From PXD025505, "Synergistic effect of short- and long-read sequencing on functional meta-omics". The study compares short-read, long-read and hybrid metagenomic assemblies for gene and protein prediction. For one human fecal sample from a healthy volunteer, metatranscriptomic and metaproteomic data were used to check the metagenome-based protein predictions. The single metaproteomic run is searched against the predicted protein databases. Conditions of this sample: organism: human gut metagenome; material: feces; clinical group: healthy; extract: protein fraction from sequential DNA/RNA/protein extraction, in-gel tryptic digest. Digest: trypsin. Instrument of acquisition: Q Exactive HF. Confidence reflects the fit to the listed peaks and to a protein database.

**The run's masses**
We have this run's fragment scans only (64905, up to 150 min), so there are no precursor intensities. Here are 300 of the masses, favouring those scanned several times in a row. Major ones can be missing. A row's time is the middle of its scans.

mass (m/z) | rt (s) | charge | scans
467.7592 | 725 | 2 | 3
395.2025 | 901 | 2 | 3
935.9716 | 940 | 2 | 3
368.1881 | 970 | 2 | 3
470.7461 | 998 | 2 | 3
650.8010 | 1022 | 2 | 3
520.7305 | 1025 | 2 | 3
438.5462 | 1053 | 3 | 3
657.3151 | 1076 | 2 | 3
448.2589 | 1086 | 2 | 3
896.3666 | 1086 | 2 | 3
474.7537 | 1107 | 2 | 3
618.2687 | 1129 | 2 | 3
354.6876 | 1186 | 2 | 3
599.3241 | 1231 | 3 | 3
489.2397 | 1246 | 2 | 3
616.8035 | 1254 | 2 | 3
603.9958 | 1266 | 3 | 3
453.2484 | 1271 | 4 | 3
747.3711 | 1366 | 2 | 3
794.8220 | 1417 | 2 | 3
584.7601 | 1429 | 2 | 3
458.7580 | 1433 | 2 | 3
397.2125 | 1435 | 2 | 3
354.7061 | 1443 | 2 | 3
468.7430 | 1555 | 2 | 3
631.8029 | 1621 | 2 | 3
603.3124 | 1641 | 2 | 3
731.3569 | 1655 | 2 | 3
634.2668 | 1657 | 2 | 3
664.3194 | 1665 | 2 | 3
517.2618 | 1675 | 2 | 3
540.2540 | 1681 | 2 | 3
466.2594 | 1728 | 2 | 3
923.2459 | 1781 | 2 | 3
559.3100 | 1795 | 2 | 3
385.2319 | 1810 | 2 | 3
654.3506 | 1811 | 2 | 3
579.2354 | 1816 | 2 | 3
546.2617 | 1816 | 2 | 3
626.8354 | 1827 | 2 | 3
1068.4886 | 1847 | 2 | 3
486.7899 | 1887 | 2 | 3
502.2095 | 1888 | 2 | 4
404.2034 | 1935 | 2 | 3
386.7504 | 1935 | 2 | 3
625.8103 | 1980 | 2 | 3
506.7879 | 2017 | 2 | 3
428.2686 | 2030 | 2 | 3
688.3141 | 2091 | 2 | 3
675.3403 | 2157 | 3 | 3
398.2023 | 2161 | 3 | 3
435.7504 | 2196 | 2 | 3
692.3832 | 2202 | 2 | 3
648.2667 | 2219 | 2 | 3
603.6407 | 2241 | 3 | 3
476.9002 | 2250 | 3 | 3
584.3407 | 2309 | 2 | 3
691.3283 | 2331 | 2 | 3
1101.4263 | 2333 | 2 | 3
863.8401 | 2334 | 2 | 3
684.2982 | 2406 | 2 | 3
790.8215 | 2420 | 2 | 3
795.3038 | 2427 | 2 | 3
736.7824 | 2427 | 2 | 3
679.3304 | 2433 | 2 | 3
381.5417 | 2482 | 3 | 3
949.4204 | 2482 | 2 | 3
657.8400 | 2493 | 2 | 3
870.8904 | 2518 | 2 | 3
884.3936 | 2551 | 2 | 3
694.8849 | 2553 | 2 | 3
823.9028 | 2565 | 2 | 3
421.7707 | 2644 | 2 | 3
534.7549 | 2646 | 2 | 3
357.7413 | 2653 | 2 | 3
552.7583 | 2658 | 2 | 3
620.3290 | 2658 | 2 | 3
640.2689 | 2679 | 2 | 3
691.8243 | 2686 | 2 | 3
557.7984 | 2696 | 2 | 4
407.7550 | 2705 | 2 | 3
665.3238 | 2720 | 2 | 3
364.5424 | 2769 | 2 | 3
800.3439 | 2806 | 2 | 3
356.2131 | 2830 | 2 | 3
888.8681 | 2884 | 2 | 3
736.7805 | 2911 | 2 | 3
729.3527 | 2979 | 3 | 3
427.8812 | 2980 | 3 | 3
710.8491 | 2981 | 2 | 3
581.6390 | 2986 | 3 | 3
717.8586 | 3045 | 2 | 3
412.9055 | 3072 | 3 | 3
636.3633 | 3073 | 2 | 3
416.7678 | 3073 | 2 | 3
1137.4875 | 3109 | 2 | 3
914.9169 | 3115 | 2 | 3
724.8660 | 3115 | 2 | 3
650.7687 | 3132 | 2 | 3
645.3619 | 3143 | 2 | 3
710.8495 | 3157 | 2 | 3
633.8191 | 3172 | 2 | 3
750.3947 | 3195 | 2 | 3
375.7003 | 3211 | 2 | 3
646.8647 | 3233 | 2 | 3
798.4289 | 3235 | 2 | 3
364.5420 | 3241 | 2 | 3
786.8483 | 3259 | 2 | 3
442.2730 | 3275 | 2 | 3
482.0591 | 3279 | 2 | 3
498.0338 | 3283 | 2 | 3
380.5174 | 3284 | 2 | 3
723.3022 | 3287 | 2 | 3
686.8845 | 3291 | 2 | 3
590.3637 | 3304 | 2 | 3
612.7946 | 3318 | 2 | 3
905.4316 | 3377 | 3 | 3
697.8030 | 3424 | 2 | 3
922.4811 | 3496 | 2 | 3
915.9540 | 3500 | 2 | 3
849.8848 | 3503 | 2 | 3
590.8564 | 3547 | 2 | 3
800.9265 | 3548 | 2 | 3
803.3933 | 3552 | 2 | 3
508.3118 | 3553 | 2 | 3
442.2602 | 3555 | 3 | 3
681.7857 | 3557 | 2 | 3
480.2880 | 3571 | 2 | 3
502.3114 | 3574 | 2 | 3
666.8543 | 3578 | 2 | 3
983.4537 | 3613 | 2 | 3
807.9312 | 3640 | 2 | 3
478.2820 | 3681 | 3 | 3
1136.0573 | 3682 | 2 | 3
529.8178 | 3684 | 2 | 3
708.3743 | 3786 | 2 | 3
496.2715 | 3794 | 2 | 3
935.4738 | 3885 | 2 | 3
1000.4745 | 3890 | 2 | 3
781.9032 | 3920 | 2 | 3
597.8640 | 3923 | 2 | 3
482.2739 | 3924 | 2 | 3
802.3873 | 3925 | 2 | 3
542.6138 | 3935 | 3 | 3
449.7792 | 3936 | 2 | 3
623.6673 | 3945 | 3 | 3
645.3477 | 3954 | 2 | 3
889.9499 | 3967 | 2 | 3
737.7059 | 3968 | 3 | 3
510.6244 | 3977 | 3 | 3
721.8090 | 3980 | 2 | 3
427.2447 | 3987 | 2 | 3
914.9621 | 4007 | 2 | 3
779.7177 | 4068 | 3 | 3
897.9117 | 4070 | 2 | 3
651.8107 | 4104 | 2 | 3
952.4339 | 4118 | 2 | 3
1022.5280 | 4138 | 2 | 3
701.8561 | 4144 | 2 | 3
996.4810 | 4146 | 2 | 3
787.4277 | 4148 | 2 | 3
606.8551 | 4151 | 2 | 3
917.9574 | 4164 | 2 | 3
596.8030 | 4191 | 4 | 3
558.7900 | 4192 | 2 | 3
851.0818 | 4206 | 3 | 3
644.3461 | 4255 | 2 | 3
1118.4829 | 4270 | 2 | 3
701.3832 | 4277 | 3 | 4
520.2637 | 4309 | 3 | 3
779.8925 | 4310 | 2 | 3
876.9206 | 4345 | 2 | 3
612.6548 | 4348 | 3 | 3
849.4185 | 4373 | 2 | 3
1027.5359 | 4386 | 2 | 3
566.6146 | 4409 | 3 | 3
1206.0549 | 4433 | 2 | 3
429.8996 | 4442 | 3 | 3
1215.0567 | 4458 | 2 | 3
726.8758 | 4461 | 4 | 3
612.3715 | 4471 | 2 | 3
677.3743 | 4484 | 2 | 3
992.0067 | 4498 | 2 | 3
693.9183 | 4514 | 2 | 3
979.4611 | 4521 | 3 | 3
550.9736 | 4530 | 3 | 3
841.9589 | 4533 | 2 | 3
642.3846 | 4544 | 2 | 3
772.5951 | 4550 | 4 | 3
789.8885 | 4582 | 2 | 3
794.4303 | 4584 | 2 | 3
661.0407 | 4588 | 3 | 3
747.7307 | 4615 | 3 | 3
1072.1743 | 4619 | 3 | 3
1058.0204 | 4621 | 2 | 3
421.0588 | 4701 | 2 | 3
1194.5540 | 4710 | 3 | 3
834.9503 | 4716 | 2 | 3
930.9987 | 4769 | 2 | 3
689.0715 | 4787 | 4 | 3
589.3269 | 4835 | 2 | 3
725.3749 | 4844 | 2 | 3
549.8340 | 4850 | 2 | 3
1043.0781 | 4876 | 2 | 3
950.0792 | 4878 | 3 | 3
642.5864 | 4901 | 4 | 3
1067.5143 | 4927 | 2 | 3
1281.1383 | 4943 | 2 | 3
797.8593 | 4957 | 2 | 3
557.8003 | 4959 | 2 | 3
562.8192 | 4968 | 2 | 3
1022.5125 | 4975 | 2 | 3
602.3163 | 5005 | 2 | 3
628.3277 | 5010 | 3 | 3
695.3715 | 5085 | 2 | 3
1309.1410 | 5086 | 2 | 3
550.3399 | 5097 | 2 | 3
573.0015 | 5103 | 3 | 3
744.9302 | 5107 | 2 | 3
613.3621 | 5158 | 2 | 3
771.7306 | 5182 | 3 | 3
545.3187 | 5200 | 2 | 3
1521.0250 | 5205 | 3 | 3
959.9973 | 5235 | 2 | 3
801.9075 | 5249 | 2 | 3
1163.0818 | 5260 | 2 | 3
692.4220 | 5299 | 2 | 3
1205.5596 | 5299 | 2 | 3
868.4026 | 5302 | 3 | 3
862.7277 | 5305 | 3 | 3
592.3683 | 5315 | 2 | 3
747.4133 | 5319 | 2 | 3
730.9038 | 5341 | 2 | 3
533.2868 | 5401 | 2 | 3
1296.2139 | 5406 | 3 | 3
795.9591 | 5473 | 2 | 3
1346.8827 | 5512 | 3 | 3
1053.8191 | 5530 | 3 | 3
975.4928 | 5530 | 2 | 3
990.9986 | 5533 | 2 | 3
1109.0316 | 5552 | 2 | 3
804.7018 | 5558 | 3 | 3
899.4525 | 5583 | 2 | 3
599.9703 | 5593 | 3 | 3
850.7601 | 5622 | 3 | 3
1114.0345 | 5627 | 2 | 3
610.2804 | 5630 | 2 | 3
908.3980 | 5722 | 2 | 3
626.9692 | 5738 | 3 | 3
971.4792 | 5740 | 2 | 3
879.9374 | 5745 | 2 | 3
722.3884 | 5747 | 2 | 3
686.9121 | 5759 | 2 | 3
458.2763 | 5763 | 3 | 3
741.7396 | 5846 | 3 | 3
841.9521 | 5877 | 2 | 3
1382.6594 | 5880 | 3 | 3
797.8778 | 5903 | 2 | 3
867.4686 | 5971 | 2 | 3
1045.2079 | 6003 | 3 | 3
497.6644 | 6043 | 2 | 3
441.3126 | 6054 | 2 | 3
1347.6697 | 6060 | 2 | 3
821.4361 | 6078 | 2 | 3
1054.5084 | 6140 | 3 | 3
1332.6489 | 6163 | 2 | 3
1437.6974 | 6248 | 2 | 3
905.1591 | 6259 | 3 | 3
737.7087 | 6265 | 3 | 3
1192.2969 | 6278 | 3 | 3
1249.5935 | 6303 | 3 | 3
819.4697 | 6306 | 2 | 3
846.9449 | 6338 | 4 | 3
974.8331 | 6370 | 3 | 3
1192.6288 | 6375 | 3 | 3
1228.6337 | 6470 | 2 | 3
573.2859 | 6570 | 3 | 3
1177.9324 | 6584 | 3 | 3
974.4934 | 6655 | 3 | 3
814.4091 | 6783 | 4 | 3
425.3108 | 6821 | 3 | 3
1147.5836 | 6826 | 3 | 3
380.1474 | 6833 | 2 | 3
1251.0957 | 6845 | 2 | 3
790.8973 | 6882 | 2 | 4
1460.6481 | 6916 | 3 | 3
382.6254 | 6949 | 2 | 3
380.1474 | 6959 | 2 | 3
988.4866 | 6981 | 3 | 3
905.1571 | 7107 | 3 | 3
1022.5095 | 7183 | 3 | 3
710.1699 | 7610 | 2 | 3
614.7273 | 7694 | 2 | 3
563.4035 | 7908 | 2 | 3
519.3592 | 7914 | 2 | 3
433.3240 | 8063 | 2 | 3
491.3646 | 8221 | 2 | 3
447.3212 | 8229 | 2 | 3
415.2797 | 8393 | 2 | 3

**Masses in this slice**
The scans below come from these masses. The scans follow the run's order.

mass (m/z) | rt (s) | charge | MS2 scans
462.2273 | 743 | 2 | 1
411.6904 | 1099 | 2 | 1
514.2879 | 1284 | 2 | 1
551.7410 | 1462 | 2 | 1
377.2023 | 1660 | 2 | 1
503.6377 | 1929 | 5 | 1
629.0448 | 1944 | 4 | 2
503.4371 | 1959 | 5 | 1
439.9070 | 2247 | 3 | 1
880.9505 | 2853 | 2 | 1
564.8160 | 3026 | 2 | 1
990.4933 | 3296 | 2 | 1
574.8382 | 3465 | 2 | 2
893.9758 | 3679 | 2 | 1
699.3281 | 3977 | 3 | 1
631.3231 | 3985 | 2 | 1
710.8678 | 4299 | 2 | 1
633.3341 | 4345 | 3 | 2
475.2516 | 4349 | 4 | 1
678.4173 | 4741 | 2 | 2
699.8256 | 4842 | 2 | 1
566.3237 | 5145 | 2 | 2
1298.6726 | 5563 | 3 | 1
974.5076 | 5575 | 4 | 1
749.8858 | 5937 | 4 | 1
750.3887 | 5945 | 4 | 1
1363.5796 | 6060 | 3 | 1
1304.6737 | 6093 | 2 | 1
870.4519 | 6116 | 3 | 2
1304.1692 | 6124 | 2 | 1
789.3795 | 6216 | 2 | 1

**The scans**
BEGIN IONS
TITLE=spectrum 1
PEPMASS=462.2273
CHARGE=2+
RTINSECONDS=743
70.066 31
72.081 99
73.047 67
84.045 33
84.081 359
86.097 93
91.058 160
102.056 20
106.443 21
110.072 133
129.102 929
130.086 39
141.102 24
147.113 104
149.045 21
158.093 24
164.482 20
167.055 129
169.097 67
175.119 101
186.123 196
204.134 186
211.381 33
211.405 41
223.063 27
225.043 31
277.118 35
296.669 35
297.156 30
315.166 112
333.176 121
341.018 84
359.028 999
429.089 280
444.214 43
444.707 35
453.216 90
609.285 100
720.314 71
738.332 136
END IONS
Ions assigned: none
Match: none found

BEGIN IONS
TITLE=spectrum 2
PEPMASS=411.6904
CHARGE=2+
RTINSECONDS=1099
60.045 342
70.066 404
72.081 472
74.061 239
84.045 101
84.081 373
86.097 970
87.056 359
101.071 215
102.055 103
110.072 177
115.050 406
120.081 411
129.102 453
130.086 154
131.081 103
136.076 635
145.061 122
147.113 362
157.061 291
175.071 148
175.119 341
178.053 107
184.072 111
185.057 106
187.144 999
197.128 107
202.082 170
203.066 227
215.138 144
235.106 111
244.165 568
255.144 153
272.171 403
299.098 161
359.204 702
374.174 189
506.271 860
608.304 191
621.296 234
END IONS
Ions assigned:
imm(S)	60.045
imm(P)	70.066
a(2)	87.056
b(2)	115.050
imm(F)	120.081
y(1)	175.119
b(3)-H2O	184.072
b(3)	202.082
y(2)-NH3	255.144
y(2)	272.171
b(4)-H2O	299.098
y(3)	359.204
y(7)-H2O++	374.174
y(4)	506.271
y(5)	621.296
Match: GGSDFSPR - near certain

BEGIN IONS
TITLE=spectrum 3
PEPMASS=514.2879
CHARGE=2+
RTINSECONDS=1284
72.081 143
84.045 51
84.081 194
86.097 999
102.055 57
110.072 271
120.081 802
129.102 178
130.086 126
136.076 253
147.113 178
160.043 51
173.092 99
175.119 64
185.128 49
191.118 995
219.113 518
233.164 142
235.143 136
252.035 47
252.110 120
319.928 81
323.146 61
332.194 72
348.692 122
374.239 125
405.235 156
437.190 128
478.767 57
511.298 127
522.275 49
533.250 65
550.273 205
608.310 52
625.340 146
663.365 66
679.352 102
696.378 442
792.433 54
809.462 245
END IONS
Ions assigned:
imm(K-NH3)	84.081
imm(L/I)	86.097
imm(H)	110.072
imm(F)	120.081
y(1)-H2O	129.102
y(1)-NH3	130.086
y(1)	147.113
int(IA)	185.128
a(2)	191.118
b(2)	219.113
int(NH)	252.110
int(ANH)	323.146
b(3)	332.194
y(6)++	348.692
y(3)	374.239
y(7)++	405.235
int(ANHN)	437.190
y(8)++	478.767
y(4)	511.298
y(5)-NH3	608.310
y(5)	625.340
y(6)-NH3	679.352
y(6)	696.378
y(7)-NH3	792.433
y(7)	809.462
Match: AFIANHNIK - near certain

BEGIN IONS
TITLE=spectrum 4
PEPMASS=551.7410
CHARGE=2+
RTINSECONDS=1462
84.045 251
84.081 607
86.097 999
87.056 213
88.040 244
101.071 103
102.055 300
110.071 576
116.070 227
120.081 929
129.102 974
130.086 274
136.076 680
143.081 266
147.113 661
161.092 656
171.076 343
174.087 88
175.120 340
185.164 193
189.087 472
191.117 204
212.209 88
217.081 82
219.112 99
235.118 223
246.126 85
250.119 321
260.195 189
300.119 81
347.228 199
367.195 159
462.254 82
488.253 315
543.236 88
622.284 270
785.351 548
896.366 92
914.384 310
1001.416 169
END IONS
Ions assigned:
imm(E-H2O)	84.045
imm(K-NH3)	84.081
imm(L/I)	86.097
imm(D)	88.040
imm(E)	102.055
y(1)-H2O	129.102
y(1)-NH3	130.086
imm(Y)	136.076
y(1)	147.113
a(2)	161.092
b(2)-H2O	171.076
b(2)	189.087
int(SE)	217.081
y(2)	260.195
b(3)-H2O	300.119
y(3)	347.228
y(4)	462.254
parent-NH3++	543.236
y(5)	622.284
y(6)	785.351
y(7)-H2O	896.366
y(7)	914.384
y(8)	1001.416
Match: TSEYC(cam)DSLK - near certain

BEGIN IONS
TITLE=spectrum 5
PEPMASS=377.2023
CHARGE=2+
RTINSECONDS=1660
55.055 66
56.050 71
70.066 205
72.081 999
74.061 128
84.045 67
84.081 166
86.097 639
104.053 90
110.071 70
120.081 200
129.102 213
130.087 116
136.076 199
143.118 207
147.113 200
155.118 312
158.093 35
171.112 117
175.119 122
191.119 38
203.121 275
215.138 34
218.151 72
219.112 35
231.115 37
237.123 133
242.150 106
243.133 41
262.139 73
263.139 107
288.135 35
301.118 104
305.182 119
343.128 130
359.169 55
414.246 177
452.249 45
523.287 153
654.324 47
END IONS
Ions assigned:
imm(V)	72.081
imm(K-NH3)	84.081
imm(M)	104.053
imm(F)	120.081
y(1)-H2O	129.102
y(1)-NH3	130.087
y(1)	147.113
a(2)	203.121
y(2)	218.151
b(2)	231.115
y(3)	305.182
y(4)	452.249
y(5)	523.287
y(6)	654.324
Match: VMAFSAK - near certain

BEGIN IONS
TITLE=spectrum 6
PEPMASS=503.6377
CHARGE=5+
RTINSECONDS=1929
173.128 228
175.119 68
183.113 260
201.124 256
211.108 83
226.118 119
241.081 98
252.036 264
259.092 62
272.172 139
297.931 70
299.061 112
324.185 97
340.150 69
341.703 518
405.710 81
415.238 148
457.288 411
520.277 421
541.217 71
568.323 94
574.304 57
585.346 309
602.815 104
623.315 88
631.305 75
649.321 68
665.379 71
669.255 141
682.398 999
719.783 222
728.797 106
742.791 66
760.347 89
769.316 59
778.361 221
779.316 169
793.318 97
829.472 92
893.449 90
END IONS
Ions assigned:
a(2)	173.128
y(1)	175.119
b(2)-H2O	183.113
b(2)	201.124
int(PQ)	226.118
y(2)	272.172
y(6)++	341.703
y(7)++	415.238
y(4)	457.288
y(5)-NH3	568.323
y(11)++	574.304
y(5)	585.346
y(12)++	602.815
y(6)-NH3	665.379
y(6)	682.398
b(15)++	769.316
y(7)	829.472
Match: VTGC(cam)NTEHHC(cam)IGGGGFFPQGKPR as its M+1 isotope - very likely

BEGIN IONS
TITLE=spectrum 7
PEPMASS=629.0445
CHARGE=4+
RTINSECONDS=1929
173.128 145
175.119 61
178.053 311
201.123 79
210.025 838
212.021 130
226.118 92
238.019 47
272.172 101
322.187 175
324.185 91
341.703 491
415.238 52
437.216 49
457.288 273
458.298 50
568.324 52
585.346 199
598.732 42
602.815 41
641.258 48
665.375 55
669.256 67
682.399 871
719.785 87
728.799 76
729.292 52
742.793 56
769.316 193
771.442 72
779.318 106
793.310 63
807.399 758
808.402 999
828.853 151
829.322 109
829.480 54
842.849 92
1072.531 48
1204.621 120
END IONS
Ions assigned:
a(2)	173.128
y(1)	175.119
b(2)	201.123
y(2)	272.172
y(6)++	341.703
y(7)++	415.238
y(4)	457.288
y(5)-NH3	568.324
y(5)	585.346
b(10)++	598.732
y(12)++	602.815
y(6)-NH3	665.375
y(6)	682.399
b(15)++	769.316
b(16)++	842.849
y(12)	1204.621
Match: VTGC(cam)NTEHHC(cam)IGGGGFFPQGKPR - very likely

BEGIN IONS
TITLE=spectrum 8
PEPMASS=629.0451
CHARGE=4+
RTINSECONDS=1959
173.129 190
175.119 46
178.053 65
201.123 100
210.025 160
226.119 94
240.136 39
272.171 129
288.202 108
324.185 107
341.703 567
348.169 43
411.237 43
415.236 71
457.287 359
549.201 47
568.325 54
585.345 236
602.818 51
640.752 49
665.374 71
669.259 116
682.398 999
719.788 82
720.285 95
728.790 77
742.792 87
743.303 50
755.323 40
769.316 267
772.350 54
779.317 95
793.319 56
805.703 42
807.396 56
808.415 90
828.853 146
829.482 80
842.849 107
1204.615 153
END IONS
Same precursor as scan 7. Recurring here: scan 7's y(2), y(4), y(5), y(6), y(6)++, y(7)++, y(12) and y(12)++.
Ions assigned:
a(2)	173.129
y(1)	175.119
b(2)	201.123
int(PQ)	226.119
b(3)-H2O	240.136
y(2)	272.171
y(6)++	341.703
int(PQGK)	411.237
y(7)++	415.236
y(4)	457.287
y(5)-NH3	568.325
y(5)	585.345
y(12)++	602.818
y(6)-NH3	665.374
y(6)	682.398
b(15)++	769.316
b(16)++	842.849
y(12)	1204.615
Match: VTGC(cam)NTEHHC(cam)IGGGGFFPQGKPR - very likely

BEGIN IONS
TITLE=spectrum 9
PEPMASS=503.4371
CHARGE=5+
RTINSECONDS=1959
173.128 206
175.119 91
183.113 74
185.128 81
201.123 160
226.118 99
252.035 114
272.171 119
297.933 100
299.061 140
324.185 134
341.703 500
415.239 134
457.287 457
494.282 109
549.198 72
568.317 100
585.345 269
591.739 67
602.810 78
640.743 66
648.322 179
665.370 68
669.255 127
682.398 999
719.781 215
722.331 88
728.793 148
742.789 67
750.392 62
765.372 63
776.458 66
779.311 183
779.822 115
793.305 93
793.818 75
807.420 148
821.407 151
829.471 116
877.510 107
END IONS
Same neutral mass as scan 7, in a different charge state. Recurring here: scan 7's y(1), y(2), y(4), y(5), y(6), y(6)++, y(7)++ and y(12)++.
Ions assigned:
a(2)	173.128
y(1)	175.119
b(2)-H2O	183.113
b(2)	201.123
int(PQ)	226.118
y(2)	272.171
y(6)++	341.703
y(7)++	415.239
y(4)	457.287
y(5)-NH3	568.317
y(5)	585.345
y(12)++	602.810
y(6)-NH3	665.370
y(6)	682.398
y(7)	829.471
Match: VTGC(cam)NTEHHC(cam)IGGGGFFPQGKPR - very likely

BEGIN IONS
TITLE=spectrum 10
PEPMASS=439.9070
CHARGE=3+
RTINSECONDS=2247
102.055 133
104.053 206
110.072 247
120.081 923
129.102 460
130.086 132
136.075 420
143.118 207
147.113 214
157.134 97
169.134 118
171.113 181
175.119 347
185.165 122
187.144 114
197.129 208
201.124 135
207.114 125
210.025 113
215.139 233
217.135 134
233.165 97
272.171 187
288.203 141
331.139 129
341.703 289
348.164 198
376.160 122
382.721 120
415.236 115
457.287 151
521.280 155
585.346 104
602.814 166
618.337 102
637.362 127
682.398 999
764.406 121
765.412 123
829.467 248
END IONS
Against scan 7, this peptide measures about 1195.45 Da lighter. Shared peaks include that scan's y(1), y(2), y(4), y(5), y(6), y(6)++, y(7)++ and y(12)++.
Ions assigned:
imm(F)	120.081
a(2)	143.118
b(2)	171.113
y(1)	175.119
y(2)	272.171
y(6)++	341.703
y(7)++	415.236
y(4)	457.287
y(5)	585.346
y(12)++	602.814
y(6)	682.398
y(7)	829.467
Match: IGGGGFFPQGKPR - near certain

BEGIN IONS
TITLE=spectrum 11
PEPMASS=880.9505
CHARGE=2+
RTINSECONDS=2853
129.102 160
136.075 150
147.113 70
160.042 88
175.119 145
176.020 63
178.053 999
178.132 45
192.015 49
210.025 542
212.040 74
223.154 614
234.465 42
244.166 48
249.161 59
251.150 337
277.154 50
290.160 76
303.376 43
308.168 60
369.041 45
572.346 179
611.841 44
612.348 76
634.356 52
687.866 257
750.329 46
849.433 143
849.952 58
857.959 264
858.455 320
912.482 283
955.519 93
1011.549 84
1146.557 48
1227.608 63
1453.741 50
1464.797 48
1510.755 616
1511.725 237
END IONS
Ions assigned:
y(1)	175.119
a(2)	223.154
b(2)	251.150
b(3)-H2O	290.160
b(3)	308.168
b(7)	750.329
y(10)	912.482
y(11)	1011.549
y(13)	1227.608
y(15)	1453.741
y(16)	1510.755
b(16)-H2O	1511.725
Match: HIGPETDVPAGD(me)IGVGGR - long shot or HIGPETDVPAGDIGVGGR(me) - long shot

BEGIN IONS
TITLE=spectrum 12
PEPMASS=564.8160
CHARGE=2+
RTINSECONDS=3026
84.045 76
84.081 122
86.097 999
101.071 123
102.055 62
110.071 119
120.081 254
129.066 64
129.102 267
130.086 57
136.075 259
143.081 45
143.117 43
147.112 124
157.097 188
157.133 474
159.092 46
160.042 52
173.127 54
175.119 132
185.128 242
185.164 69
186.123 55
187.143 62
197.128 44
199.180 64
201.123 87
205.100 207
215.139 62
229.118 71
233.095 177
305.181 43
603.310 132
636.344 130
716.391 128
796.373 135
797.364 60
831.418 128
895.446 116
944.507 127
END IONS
Ions assigned:
imm(K-NH3)	84.081
imm(L/I)	86.097
int(GA-CO)	101.071
int(GA)	129.066
y(1)-H2O	129.102
y(1)-NH3	130.086
y(1)	147.112
a(2)	157.133
b(2)	185.128
y(2)-NH3	201.123
int(ID)	229.118
y(7)	716.391
y(8)	831.418
y(9)	944.507
Match: AIIDNDVLGAK - very likely

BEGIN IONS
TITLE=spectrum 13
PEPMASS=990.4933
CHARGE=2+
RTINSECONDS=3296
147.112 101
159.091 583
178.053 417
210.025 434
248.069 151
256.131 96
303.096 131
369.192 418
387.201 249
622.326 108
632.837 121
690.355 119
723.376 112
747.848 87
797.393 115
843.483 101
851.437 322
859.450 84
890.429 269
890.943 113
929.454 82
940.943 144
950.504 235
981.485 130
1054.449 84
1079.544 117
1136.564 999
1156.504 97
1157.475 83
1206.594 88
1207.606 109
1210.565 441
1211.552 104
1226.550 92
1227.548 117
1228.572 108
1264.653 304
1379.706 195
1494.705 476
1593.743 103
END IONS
Ions assigned:
imm(W)	159.091
b(3)-H2O	369.192
b(3)	387.201
y(5)	622.326
y(11)++	632.837
y(12)++	690.355
y(6)	723.376
y(14)++	797.393
y(7)	851.437
y(15)++	890.429
y(16)++	940.943
y(8)	950.504
parent-H2O++	981.485
y(9)	1079.544
y(10)	1136.564
y(11)	1264.653
y(12)	1379.706
y(13)	1494.705
Match: VTWVDDKGEVQTNLGYR - near certain

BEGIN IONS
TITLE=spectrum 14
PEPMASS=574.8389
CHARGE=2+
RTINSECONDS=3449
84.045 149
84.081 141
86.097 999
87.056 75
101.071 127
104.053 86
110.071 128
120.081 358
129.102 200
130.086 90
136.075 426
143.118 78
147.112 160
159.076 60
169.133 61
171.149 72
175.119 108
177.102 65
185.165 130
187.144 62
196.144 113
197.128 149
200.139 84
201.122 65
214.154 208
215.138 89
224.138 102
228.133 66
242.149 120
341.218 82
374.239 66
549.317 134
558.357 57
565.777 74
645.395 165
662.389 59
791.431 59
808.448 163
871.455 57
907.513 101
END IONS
Ions assigned:
imm(Q-NH3)	84.045
imm(K-NH3)	84.081
imm(L/I)	86.097
imm(N)	87.056
a(1)	101.071
y(1)-H2O	129.102
y(1)-NH3	130.086
imm(Y)	136.075
y(1)	147.112
int(SA)	159.076
int(LN-CO)	200.139
a(2)	214.154
b(2)-H2O	224.138
int(LN)	228.133
b(2)	242.149
b(3)	341.218
y(3)	374.239
y(5)	558.357
y(6)	645.395
y(7)-NH3	791.431
y(7)	808.448
b(8)-H2O	871.455
y(8)	907.513
Match: QLVYSALNIK - near certain

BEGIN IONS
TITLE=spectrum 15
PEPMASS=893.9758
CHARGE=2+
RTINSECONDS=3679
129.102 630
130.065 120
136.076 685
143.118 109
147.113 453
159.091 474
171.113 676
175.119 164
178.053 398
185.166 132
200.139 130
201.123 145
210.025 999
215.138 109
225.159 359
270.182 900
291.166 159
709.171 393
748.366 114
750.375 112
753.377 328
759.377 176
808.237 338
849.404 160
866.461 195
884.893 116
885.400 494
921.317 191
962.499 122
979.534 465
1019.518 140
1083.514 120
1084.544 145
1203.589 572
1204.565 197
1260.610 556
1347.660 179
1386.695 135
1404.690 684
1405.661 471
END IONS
Ions assigned: none
Match: unassigned

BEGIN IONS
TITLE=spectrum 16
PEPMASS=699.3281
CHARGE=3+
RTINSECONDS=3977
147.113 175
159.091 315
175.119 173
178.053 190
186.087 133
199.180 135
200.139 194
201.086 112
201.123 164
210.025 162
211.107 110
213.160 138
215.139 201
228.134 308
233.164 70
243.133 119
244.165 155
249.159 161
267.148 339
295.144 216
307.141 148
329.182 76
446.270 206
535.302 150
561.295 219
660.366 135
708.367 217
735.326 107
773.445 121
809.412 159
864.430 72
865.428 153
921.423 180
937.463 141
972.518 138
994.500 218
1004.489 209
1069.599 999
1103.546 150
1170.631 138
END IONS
Ions assigned:
imm(W)	159.091
y(1)	175.119
int(GGA)	186.087
y(4)	446.270
y(5)	561.295
y(6)	708.367
y(13)++	735.326
y(7)	809.412
y(9)	937.463
y(10)	994.500
Match: VGYHAVEC(cam)WGGATFDASLR - very likely

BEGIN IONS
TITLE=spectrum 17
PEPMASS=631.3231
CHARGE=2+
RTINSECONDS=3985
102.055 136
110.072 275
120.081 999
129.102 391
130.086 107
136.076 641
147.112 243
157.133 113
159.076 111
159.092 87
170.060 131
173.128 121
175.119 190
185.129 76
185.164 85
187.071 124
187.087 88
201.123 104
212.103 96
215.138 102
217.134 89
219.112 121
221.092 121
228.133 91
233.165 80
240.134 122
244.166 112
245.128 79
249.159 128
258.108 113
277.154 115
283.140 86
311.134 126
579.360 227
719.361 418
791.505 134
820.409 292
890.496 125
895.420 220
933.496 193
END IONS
Ions assigned:
a(1)	102.055
imm(F)	120.081
a(2)	159.076
imm(W)	159.092
y(1)	175.119
b(2)	187.071
b(3)	258.108
b(4)-H2O	311.134
y(5)	719.361
y(6)	820.409
y(7)	933.496
Match: EGAALTPNFWR - near certain

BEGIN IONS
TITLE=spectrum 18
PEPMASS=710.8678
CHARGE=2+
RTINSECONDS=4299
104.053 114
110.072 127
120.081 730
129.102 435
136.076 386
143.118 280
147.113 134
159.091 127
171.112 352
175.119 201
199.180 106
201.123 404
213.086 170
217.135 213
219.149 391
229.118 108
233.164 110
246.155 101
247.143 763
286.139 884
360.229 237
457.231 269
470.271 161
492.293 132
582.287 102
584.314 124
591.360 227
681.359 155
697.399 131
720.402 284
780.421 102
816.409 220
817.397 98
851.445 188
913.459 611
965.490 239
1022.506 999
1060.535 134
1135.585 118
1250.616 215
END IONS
Ions assigned:
imm(M)	104.053
imm(F)	120.081
a(2)	143.118
b(2)	171.112
y(1)	175.119
int(DI-CO)	201.123
int(VF-CO)	219.149
int(DI)	229.118
y(2)	246.155
int(VF)	247.143
b(3)	286.139
y(4)	492.293
y(5)	591.360
y(6)	720.402
y(7)	851.445
y(8)	965.490
y(9)	1022.506
y(10)	1135.585
y(11)	1250.616
Match: VADIGNMEVFVAR - near certain

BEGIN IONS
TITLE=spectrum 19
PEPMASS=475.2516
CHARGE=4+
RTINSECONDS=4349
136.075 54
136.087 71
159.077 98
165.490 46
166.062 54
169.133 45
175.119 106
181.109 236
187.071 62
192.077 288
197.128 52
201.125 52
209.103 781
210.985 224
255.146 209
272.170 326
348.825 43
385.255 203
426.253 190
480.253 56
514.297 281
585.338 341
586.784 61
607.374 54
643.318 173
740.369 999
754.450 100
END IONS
Ions assigned:
a(2)	159.077
y(1)	175.119
b(2)	187.071
y(2)-NH3	255.146
y(2)	272.170
y(3)	385.255
y(4)	514.297
y(5)	585.338
Match: DAGKEDKLDEVLAEIPR - very likely

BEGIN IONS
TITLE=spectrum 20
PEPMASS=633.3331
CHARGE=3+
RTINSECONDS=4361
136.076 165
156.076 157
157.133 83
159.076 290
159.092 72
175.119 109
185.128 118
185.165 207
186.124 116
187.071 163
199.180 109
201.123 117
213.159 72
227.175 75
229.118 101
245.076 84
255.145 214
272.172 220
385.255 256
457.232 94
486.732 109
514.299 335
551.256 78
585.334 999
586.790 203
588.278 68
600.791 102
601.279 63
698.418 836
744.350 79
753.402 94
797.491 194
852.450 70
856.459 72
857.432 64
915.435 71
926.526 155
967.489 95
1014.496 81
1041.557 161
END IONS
Same neutral mass as scan 19, in a different charge state and at about the same time. Shared peaks include scan 19's b(2), y(1), y(2), y(3), y(4) and y(5).
Ions assigned:
int(LA-CO)	157.133
a(2)	159.076
y(1)	175.119
int(LA)	185.128
int(VL-CO)	185.165
int(GK)	186.124
b(2)	187.071
int(LD-CO)	201.123
int(VL)	213.159
int(LD)	229.118
int(ED)	245.076
y(2)-NH3	255.145
y(2)	272.172
y(3)	385.255
int(LDEV)	457.232
b(9)++	486.732
y(4)	514.299
b(10)++	551.256
y(5)	585.334
b(11)++	600.791
y(6)	698.418
b(7)	744.350
y(7)	797.491
y(15)++	856.459
b(8)	857.432
y(8)	926.526
y(9)	1041.557
Match: DAGKEDKLDEVLAEIPR - near certain

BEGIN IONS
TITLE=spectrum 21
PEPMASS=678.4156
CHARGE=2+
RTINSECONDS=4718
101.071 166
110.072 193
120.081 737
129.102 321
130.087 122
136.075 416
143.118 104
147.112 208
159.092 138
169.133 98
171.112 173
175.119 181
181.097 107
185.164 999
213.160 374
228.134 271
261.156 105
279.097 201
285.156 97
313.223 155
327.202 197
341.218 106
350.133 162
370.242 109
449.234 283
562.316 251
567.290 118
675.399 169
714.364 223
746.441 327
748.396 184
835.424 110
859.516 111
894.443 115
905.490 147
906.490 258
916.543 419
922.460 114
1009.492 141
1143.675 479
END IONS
Ions assigned:
y(1)-H2O	129.102
y(1)-NH3	130.087
int(LG-CO)	143.118
y(1)	147.112
int(LG)	171.112
a(2)	185.164
b(2)	213.160
int(LGG)	228.134
y(2)	261.156
int(GGLG)	285.156
b(4)	327.202
int(LGGL)	341.218
y(4)	449.234
y(5)	562.316
y(6)	675.399
y(7)	746.441
y(8)	859.516
y(9)	916.543
y(12)	1143.675
Match: VLGGLGIAILSTNK - near certain

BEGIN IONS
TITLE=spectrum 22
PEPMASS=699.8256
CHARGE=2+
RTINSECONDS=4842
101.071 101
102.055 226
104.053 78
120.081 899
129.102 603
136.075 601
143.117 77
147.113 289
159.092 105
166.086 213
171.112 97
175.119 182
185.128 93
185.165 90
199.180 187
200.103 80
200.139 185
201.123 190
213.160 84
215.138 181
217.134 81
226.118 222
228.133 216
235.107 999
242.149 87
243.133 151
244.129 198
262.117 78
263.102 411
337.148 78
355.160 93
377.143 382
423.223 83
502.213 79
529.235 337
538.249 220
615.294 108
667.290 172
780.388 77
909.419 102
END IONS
Ions assigned:
imm(E)	102.055
imm(F)	120.081
y(1)	166.086
int(NL-CO)	200.139
int(LE-CO)	215.138
int(NL)	228.133
a(2)	235.107
int(LE)	243.133
int(DK)	244.129
int(FN)	262.117
b(2)	263.102
b(3)	377.143
y(3)	423.223
int(EDKE)	502.213
y(4)	538.249
y(5)	667.290
y(7)	909.419
Match: DFNLEIEDKEF - near certain

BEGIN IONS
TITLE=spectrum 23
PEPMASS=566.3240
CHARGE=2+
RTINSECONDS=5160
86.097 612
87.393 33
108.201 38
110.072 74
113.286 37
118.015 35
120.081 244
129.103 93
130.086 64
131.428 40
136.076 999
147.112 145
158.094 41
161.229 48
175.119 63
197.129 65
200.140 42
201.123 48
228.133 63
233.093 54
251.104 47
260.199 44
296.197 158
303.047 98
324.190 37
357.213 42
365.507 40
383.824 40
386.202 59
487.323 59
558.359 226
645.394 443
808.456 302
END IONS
Relative to scan 14, this peptide measures about 17.03 Da lighter. Shared peaks include scan 14's y(1), y(5), y(6) and y(7). Shifted by that mass: scan 14's b(3) to 324.190.
Ions assigned:
imm(L/I)	86.097
y(1)-H2O	129.103
y(1)-NH3	130.086
imm(Y)	136.076
y(1)	147.112
a(2)	197.129
int(LN-CO)	200.140
int(LN)	228.133
int(YS-H2O)	233.093
int(YS)	251.104
y(2)	260.199
a(3)	296.197
b(3)	324.190
y(3)-NH3	357.213
int(SALN)	386.202
y(4)	487.323
y(5)	558.359
y(6)	645.394
y(7)	808.456
Match: (pyro)-QLVYSALNIK - near certain

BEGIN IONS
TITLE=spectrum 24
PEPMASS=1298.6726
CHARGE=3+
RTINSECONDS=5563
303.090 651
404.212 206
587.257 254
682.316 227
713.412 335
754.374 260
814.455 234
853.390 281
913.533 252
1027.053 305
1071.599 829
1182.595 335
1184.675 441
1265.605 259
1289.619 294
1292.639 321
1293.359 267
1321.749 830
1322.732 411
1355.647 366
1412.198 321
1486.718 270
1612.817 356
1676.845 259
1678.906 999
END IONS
Ions assigned:
y(4)	404.212
b(5)	587.257
y(7)	713.412
y(8)	814.455
y(9)	913.533
y(19)++	1027.053
y(11)	1071.599
y(12)	1184.675
parent-NH3+++	1292.639
y(13)	1321.749
y(16)	1678.906
Match: ELNETLANEKPNC(cam)DVIIC(cam)TPFIHLASVTPLVDAAK as its M+1 isotope - toss-up or ELNETLAN(deam)EKPNC(cam)DVIIC(cam)TPFIHLASVTPLVDAAK - long shot or ELNETLANEKPN(deam)C(cam)DVIIC(cam)TPFIHLASVTPLVDAAK - long shot

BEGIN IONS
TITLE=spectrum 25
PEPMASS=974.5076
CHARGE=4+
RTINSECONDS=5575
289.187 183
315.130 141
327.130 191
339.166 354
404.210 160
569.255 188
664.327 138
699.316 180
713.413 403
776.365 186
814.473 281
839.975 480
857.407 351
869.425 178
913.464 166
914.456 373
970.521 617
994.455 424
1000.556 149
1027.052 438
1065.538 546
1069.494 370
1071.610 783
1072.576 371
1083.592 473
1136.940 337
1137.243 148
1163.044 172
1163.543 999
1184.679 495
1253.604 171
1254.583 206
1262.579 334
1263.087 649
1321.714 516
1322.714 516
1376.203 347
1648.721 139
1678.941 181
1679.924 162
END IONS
Ions assigned:
y(3)	289.187
b(3)-H2O	339.166
y(4)	404.210
b(5)-H2O	569.255
y(7)	713.413
y(8)	814.473
y(16)++	839.975
y(33)++++	913.464
y(18)++	970.521
y(10)	1000.556
y(19)++	1027.052
y(11)	1071.610
y(20)++	1083.592
y(12)	1184.679
y(25)++	1376.203
y(16)	1678.941
Match: ELNETLANEKPNC(cam)DVIIC(cam)TPFIHLASVTPLVDAAK as its M+2 isotope - very likely or ELNETLAN(deam)EKPNC(cam)DVIIC(cam)TPFIHLASVTPLVDAAK as its M+1 isotope - long shot

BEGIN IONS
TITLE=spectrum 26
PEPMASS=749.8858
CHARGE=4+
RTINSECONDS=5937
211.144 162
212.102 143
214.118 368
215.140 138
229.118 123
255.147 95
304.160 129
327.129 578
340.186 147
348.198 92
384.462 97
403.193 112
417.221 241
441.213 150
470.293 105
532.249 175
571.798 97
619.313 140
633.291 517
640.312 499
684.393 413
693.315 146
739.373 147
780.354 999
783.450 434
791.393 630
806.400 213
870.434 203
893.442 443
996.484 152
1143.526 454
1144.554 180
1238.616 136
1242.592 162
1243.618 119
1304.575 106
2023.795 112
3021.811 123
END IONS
Ions assigned:
b(2)	229.118
y(2)	304.160
int(PND)	327.129
b(3)-NH3	340.186
int(FGTP)	403.193
y(3)	441.213
b(4)	470.293
y(5)	640.312
b(6)	684.393
y(6)	739.373
b(7)	783.450
y(13)++	791.393
y(15)++	870.434
y(8)	996.484
y(9)	1143.526
b(11)-H2O	1238.616
y(10)	1242.592
Match: LDKIDVVPNDFGTPLEVFEQVAQHER as its M+1 isotope - very likely

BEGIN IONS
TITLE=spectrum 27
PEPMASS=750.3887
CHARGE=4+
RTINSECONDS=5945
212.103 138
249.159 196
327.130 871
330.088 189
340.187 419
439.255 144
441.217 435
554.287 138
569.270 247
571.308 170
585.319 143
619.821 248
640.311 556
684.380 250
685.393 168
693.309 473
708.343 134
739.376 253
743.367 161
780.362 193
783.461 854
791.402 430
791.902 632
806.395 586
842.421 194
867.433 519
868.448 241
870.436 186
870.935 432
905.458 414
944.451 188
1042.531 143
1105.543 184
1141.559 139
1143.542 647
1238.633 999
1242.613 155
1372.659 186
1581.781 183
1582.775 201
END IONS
Ions assigned:
y(3)-H2O++	212.103
int(PND)	327.130
b(3)-NH3	340.187
y(3)	441.217
y(4)	569.270
b(5)	585.319
b(11)-H2O++	619.821
y(5)	640.311
b(6)	684.380
y(6)	739.376
b(7)	783.461
y(13)++	791.402
y(13)++ iso1	791.902
y(7)	867.433
b(16)-H2O++	868.448
y(15)++	870.436
y(15)++ iso1	870.935
y(9)	1143.542
b(11)-H2O	1238.633
y(10)	1242.613
y(13)	1581.781
y(13) iso1	1582.775
Match: LDKIDVVPNDFGTPLEVFEQVAQHER as its M+3 isotope - very likely or LDKIDVVPN(deam)DFGTPLEVFEQVAQHER as its M+2 isotope - long shot

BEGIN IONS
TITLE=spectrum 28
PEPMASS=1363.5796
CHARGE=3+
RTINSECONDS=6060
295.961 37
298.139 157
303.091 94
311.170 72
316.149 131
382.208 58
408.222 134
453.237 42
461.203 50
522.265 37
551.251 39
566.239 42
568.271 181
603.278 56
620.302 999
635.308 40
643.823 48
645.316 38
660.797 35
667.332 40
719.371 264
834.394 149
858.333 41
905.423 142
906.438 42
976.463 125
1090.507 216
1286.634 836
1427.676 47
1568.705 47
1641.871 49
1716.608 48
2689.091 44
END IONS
Ions assigned:
b(3)-H2O	298.139
int(PVN)	311.170
b(3)	316.149
int(PVNA)	382.208
y(3)	408.222
b(4)-H2O	461.203
b(5)	566.239
int(PVNAAD)	568.271
y(5)-NH3	603.278
y(5)	620.302
y(12)-NH3++	635.308
y(12)++	643.823
y(6)	719.371
y(7)	834.394
y(8)	905.423
y(9)	976.463
y(10)	1090.507
y(12)	1286.634
Match: DVTYSYEDGDLYHFMDNETYDDIPVNAADVPDNFK as its M+1 isotope - toss-up or DVTYSYEDGDLYHFMDN(deam)ETYDDIPVNAADVPDNFK - toss-up

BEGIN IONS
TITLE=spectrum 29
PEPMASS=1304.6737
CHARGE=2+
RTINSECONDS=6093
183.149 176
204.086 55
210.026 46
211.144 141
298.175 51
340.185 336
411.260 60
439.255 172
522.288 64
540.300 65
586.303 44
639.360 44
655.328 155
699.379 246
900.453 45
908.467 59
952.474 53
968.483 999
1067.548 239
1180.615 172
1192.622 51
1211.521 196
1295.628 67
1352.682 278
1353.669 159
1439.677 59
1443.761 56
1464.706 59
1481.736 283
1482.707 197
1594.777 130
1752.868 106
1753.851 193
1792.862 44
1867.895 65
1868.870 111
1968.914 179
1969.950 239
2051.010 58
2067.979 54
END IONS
Ions assigned:
int(LP-CO)	183.149
int(LP)	211.144
b(3)	298.175
int(PIE)	340.185
b(4)	411.260
int(PIEV)	439.255
b(5)-H2O	522.288
b(5)	540.300
y(4)	586.303
b(6)	639.360
int(PIEVTN(deam))	655.328
y(5)	699.379
y(8)	968.483
y(9)	1067.548
y(10)	1180.615
parent-NH3++	1295.628
y(12)	1352.682
y(13)-NH3	1464.706
y(13)	1481.736
y(16)	1752.868
y(17)	1867.895
y(19)-NH3	2051.010
Match: SLPIEVTN(deam)GTLEGDIVPGDITFYR as its M+1 isotope - likely or SLPIEVTNGTLEGDIVPGDITFYR as its M+2 isotope - long shot

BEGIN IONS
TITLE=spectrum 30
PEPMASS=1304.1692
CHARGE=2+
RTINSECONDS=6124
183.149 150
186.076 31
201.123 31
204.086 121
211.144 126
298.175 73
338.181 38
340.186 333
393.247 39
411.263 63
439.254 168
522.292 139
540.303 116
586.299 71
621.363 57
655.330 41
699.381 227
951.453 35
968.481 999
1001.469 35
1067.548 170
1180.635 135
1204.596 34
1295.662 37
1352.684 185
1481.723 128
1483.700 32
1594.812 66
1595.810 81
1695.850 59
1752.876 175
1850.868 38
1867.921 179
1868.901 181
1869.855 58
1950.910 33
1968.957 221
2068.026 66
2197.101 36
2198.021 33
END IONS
Ions assigned:
int(LP-CO)	183.149
b(2)	201.123
int(LP)	211.144
b(3)	298.175
y(2)	338.181
int(PIE)	340.186
b(4)-H2O	393.247
b(4)	411.263
int(PIEV)	439.254
b(5)-H2O	522.292
b(5)	540.303
y(4)	586.299
b(6)-H2O	621.363
int(PIEVTN(deam))	655.330
y(5)	699.381
y(8)-NH3	951.453
y(8)	968.481
y(9)	1067.548
y(10)	1180.635
y(11)	1295.662
y(12)	1352.684
y(13)	1481.723
y(14)	1594.812
y(14) iso1	1595.810
y(15)	1695.850
y(16)	1752.876
y(17)-NH3	1850.868
y(17)	1867.921
y(18)	1968.957
y(19)	2068.026
Match: SLPIEVTN(deam)GTLEGDIVPGDITFYR - near certain

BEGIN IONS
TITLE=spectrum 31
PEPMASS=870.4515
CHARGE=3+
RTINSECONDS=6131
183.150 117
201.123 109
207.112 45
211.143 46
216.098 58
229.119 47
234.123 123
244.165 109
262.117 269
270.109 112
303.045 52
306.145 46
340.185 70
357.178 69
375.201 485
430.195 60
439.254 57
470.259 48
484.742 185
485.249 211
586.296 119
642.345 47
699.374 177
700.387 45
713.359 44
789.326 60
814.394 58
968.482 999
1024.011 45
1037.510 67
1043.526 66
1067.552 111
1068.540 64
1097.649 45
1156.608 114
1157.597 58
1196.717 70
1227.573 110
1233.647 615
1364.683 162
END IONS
Ions assigned:
b(2)	201.123
int(PGD)	270.109
int(PIE)	340.185
int(PIEV)	439.254
y(8)++	484.742
y(3)	485.249
y(4)	586.296
y(5)	699.374
y(6)	814.394
y(8)	968.482
y(9)	1067.552
Match: SLPIEVTNGTLEGDIVPGDITFYR as its M+3 isotope - toss-up or SLPIEVTN(deam)GTLEGDIVPGDITFYR as its M+2 isotope - toss-up

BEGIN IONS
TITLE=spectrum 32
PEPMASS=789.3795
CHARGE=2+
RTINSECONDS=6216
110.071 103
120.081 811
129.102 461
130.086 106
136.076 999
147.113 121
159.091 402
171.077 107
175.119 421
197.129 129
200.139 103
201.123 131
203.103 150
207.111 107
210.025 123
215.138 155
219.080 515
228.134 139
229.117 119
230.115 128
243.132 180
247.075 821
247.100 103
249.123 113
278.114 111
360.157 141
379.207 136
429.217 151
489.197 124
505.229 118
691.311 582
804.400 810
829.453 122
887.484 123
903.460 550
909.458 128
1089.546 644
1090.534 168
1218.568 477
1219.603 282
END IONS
Ions assigned:
imm(W)	159.091
y(1)	175.119
int(IE-CO)	215.138
a(2)	219.080
int(IE)	243.132
b(2)	247.075
b(3)	360.157
b(4)	489.197
y(4)	505.229
y(5)	691.311
y(6)	804.400
y(7)	903.460
y(8)	1089.546
y(9)	1218.568
Match: DMIEWVLWNSER - very likely

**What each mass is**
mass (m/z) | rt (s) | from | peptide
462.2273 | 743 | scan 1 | not assigned
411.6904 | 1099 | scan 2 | GGSDFSPR
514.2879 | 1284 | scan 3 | AFIANHNIK
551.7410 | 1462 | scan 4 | TSEYC(cam)DSLK
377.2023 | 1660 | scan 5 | VMAFSAK
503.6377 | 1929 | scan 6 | VTGC(cam)NTEHHC(cam)IGGGGFFPQGKPR as its M+1 isotope
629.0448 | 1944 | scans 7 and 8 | VTGC(cam)NTEHHC(cam)IGGGGFFPQGKPR
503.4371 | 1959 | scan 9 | VTGC(cam)NTEHHC(cam)IGGGGFFPQGKPR
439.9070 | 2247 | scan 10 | IGGGGFFPQGKPR
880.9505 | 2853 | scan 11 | HIGPETDVPAGD(me)IGVGGR (only a guess)
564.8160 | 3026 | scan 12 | AIIDNDVLGAK
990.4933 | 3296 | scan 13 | VTWVDDKGEVQTNLGYR
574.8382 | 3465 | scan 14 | QLVYSALNIK
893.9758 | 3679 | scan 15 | not assigned
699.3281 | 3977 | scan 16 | VGYHAVEC(cam)WGGATFDASLR
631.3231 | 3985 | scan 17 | EGAALTPNFWR
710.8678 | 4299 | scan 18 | VADIGNMEVFVAR
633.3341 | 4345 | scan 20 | DAGKEDKLDEVLAEIPR
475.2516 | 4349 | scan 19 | DAGKEDKLDEVLAEIPR
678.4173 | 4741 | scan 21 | VLGGLGIAILSTNK
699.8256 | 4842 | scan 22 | DFNLEIEDKEF
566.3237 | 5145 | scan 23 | (pyro)-QLVYSALNIK
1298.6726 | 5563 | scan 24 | ELNETLANEKPNC(cam)DVIIC(cam)TPFIHLASVTPLVDAAK as its M+1 isotope (uncertain)
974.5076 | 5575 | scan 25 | ELNETLANEKPNC(cam)DVIIC(cam)TPFIHLASVTPLVDAAK as its M+2 isotope
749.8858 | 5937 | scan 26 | LDKIDVVPNDFGTPLEVFEQVAQHER as its M+1 isotope
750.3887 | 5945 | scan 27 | LDKIDVVPNDFGTPLEVFEQVAQHER as its M+3 isotope
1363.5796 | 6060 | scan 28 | DVTYSYEDGDLYHFMDNETYDDIPVNAADVPDNFK as its M+1 isotope (uncertain)
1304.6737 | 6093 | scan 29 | SLPIEVTN(deam)GTLEGDIVPGDITFYR as its M+1 isotope (uncertain)
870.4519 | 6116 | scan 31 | SLPIEVTNGTLEGDIVPGDITFYR as its M+3 isotope (uncertain)
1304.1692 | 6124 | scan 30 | SLPIEVTN(deam)GTLEGDIVPGDITFYR
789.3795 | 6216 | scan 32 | DMIEWVLWNSER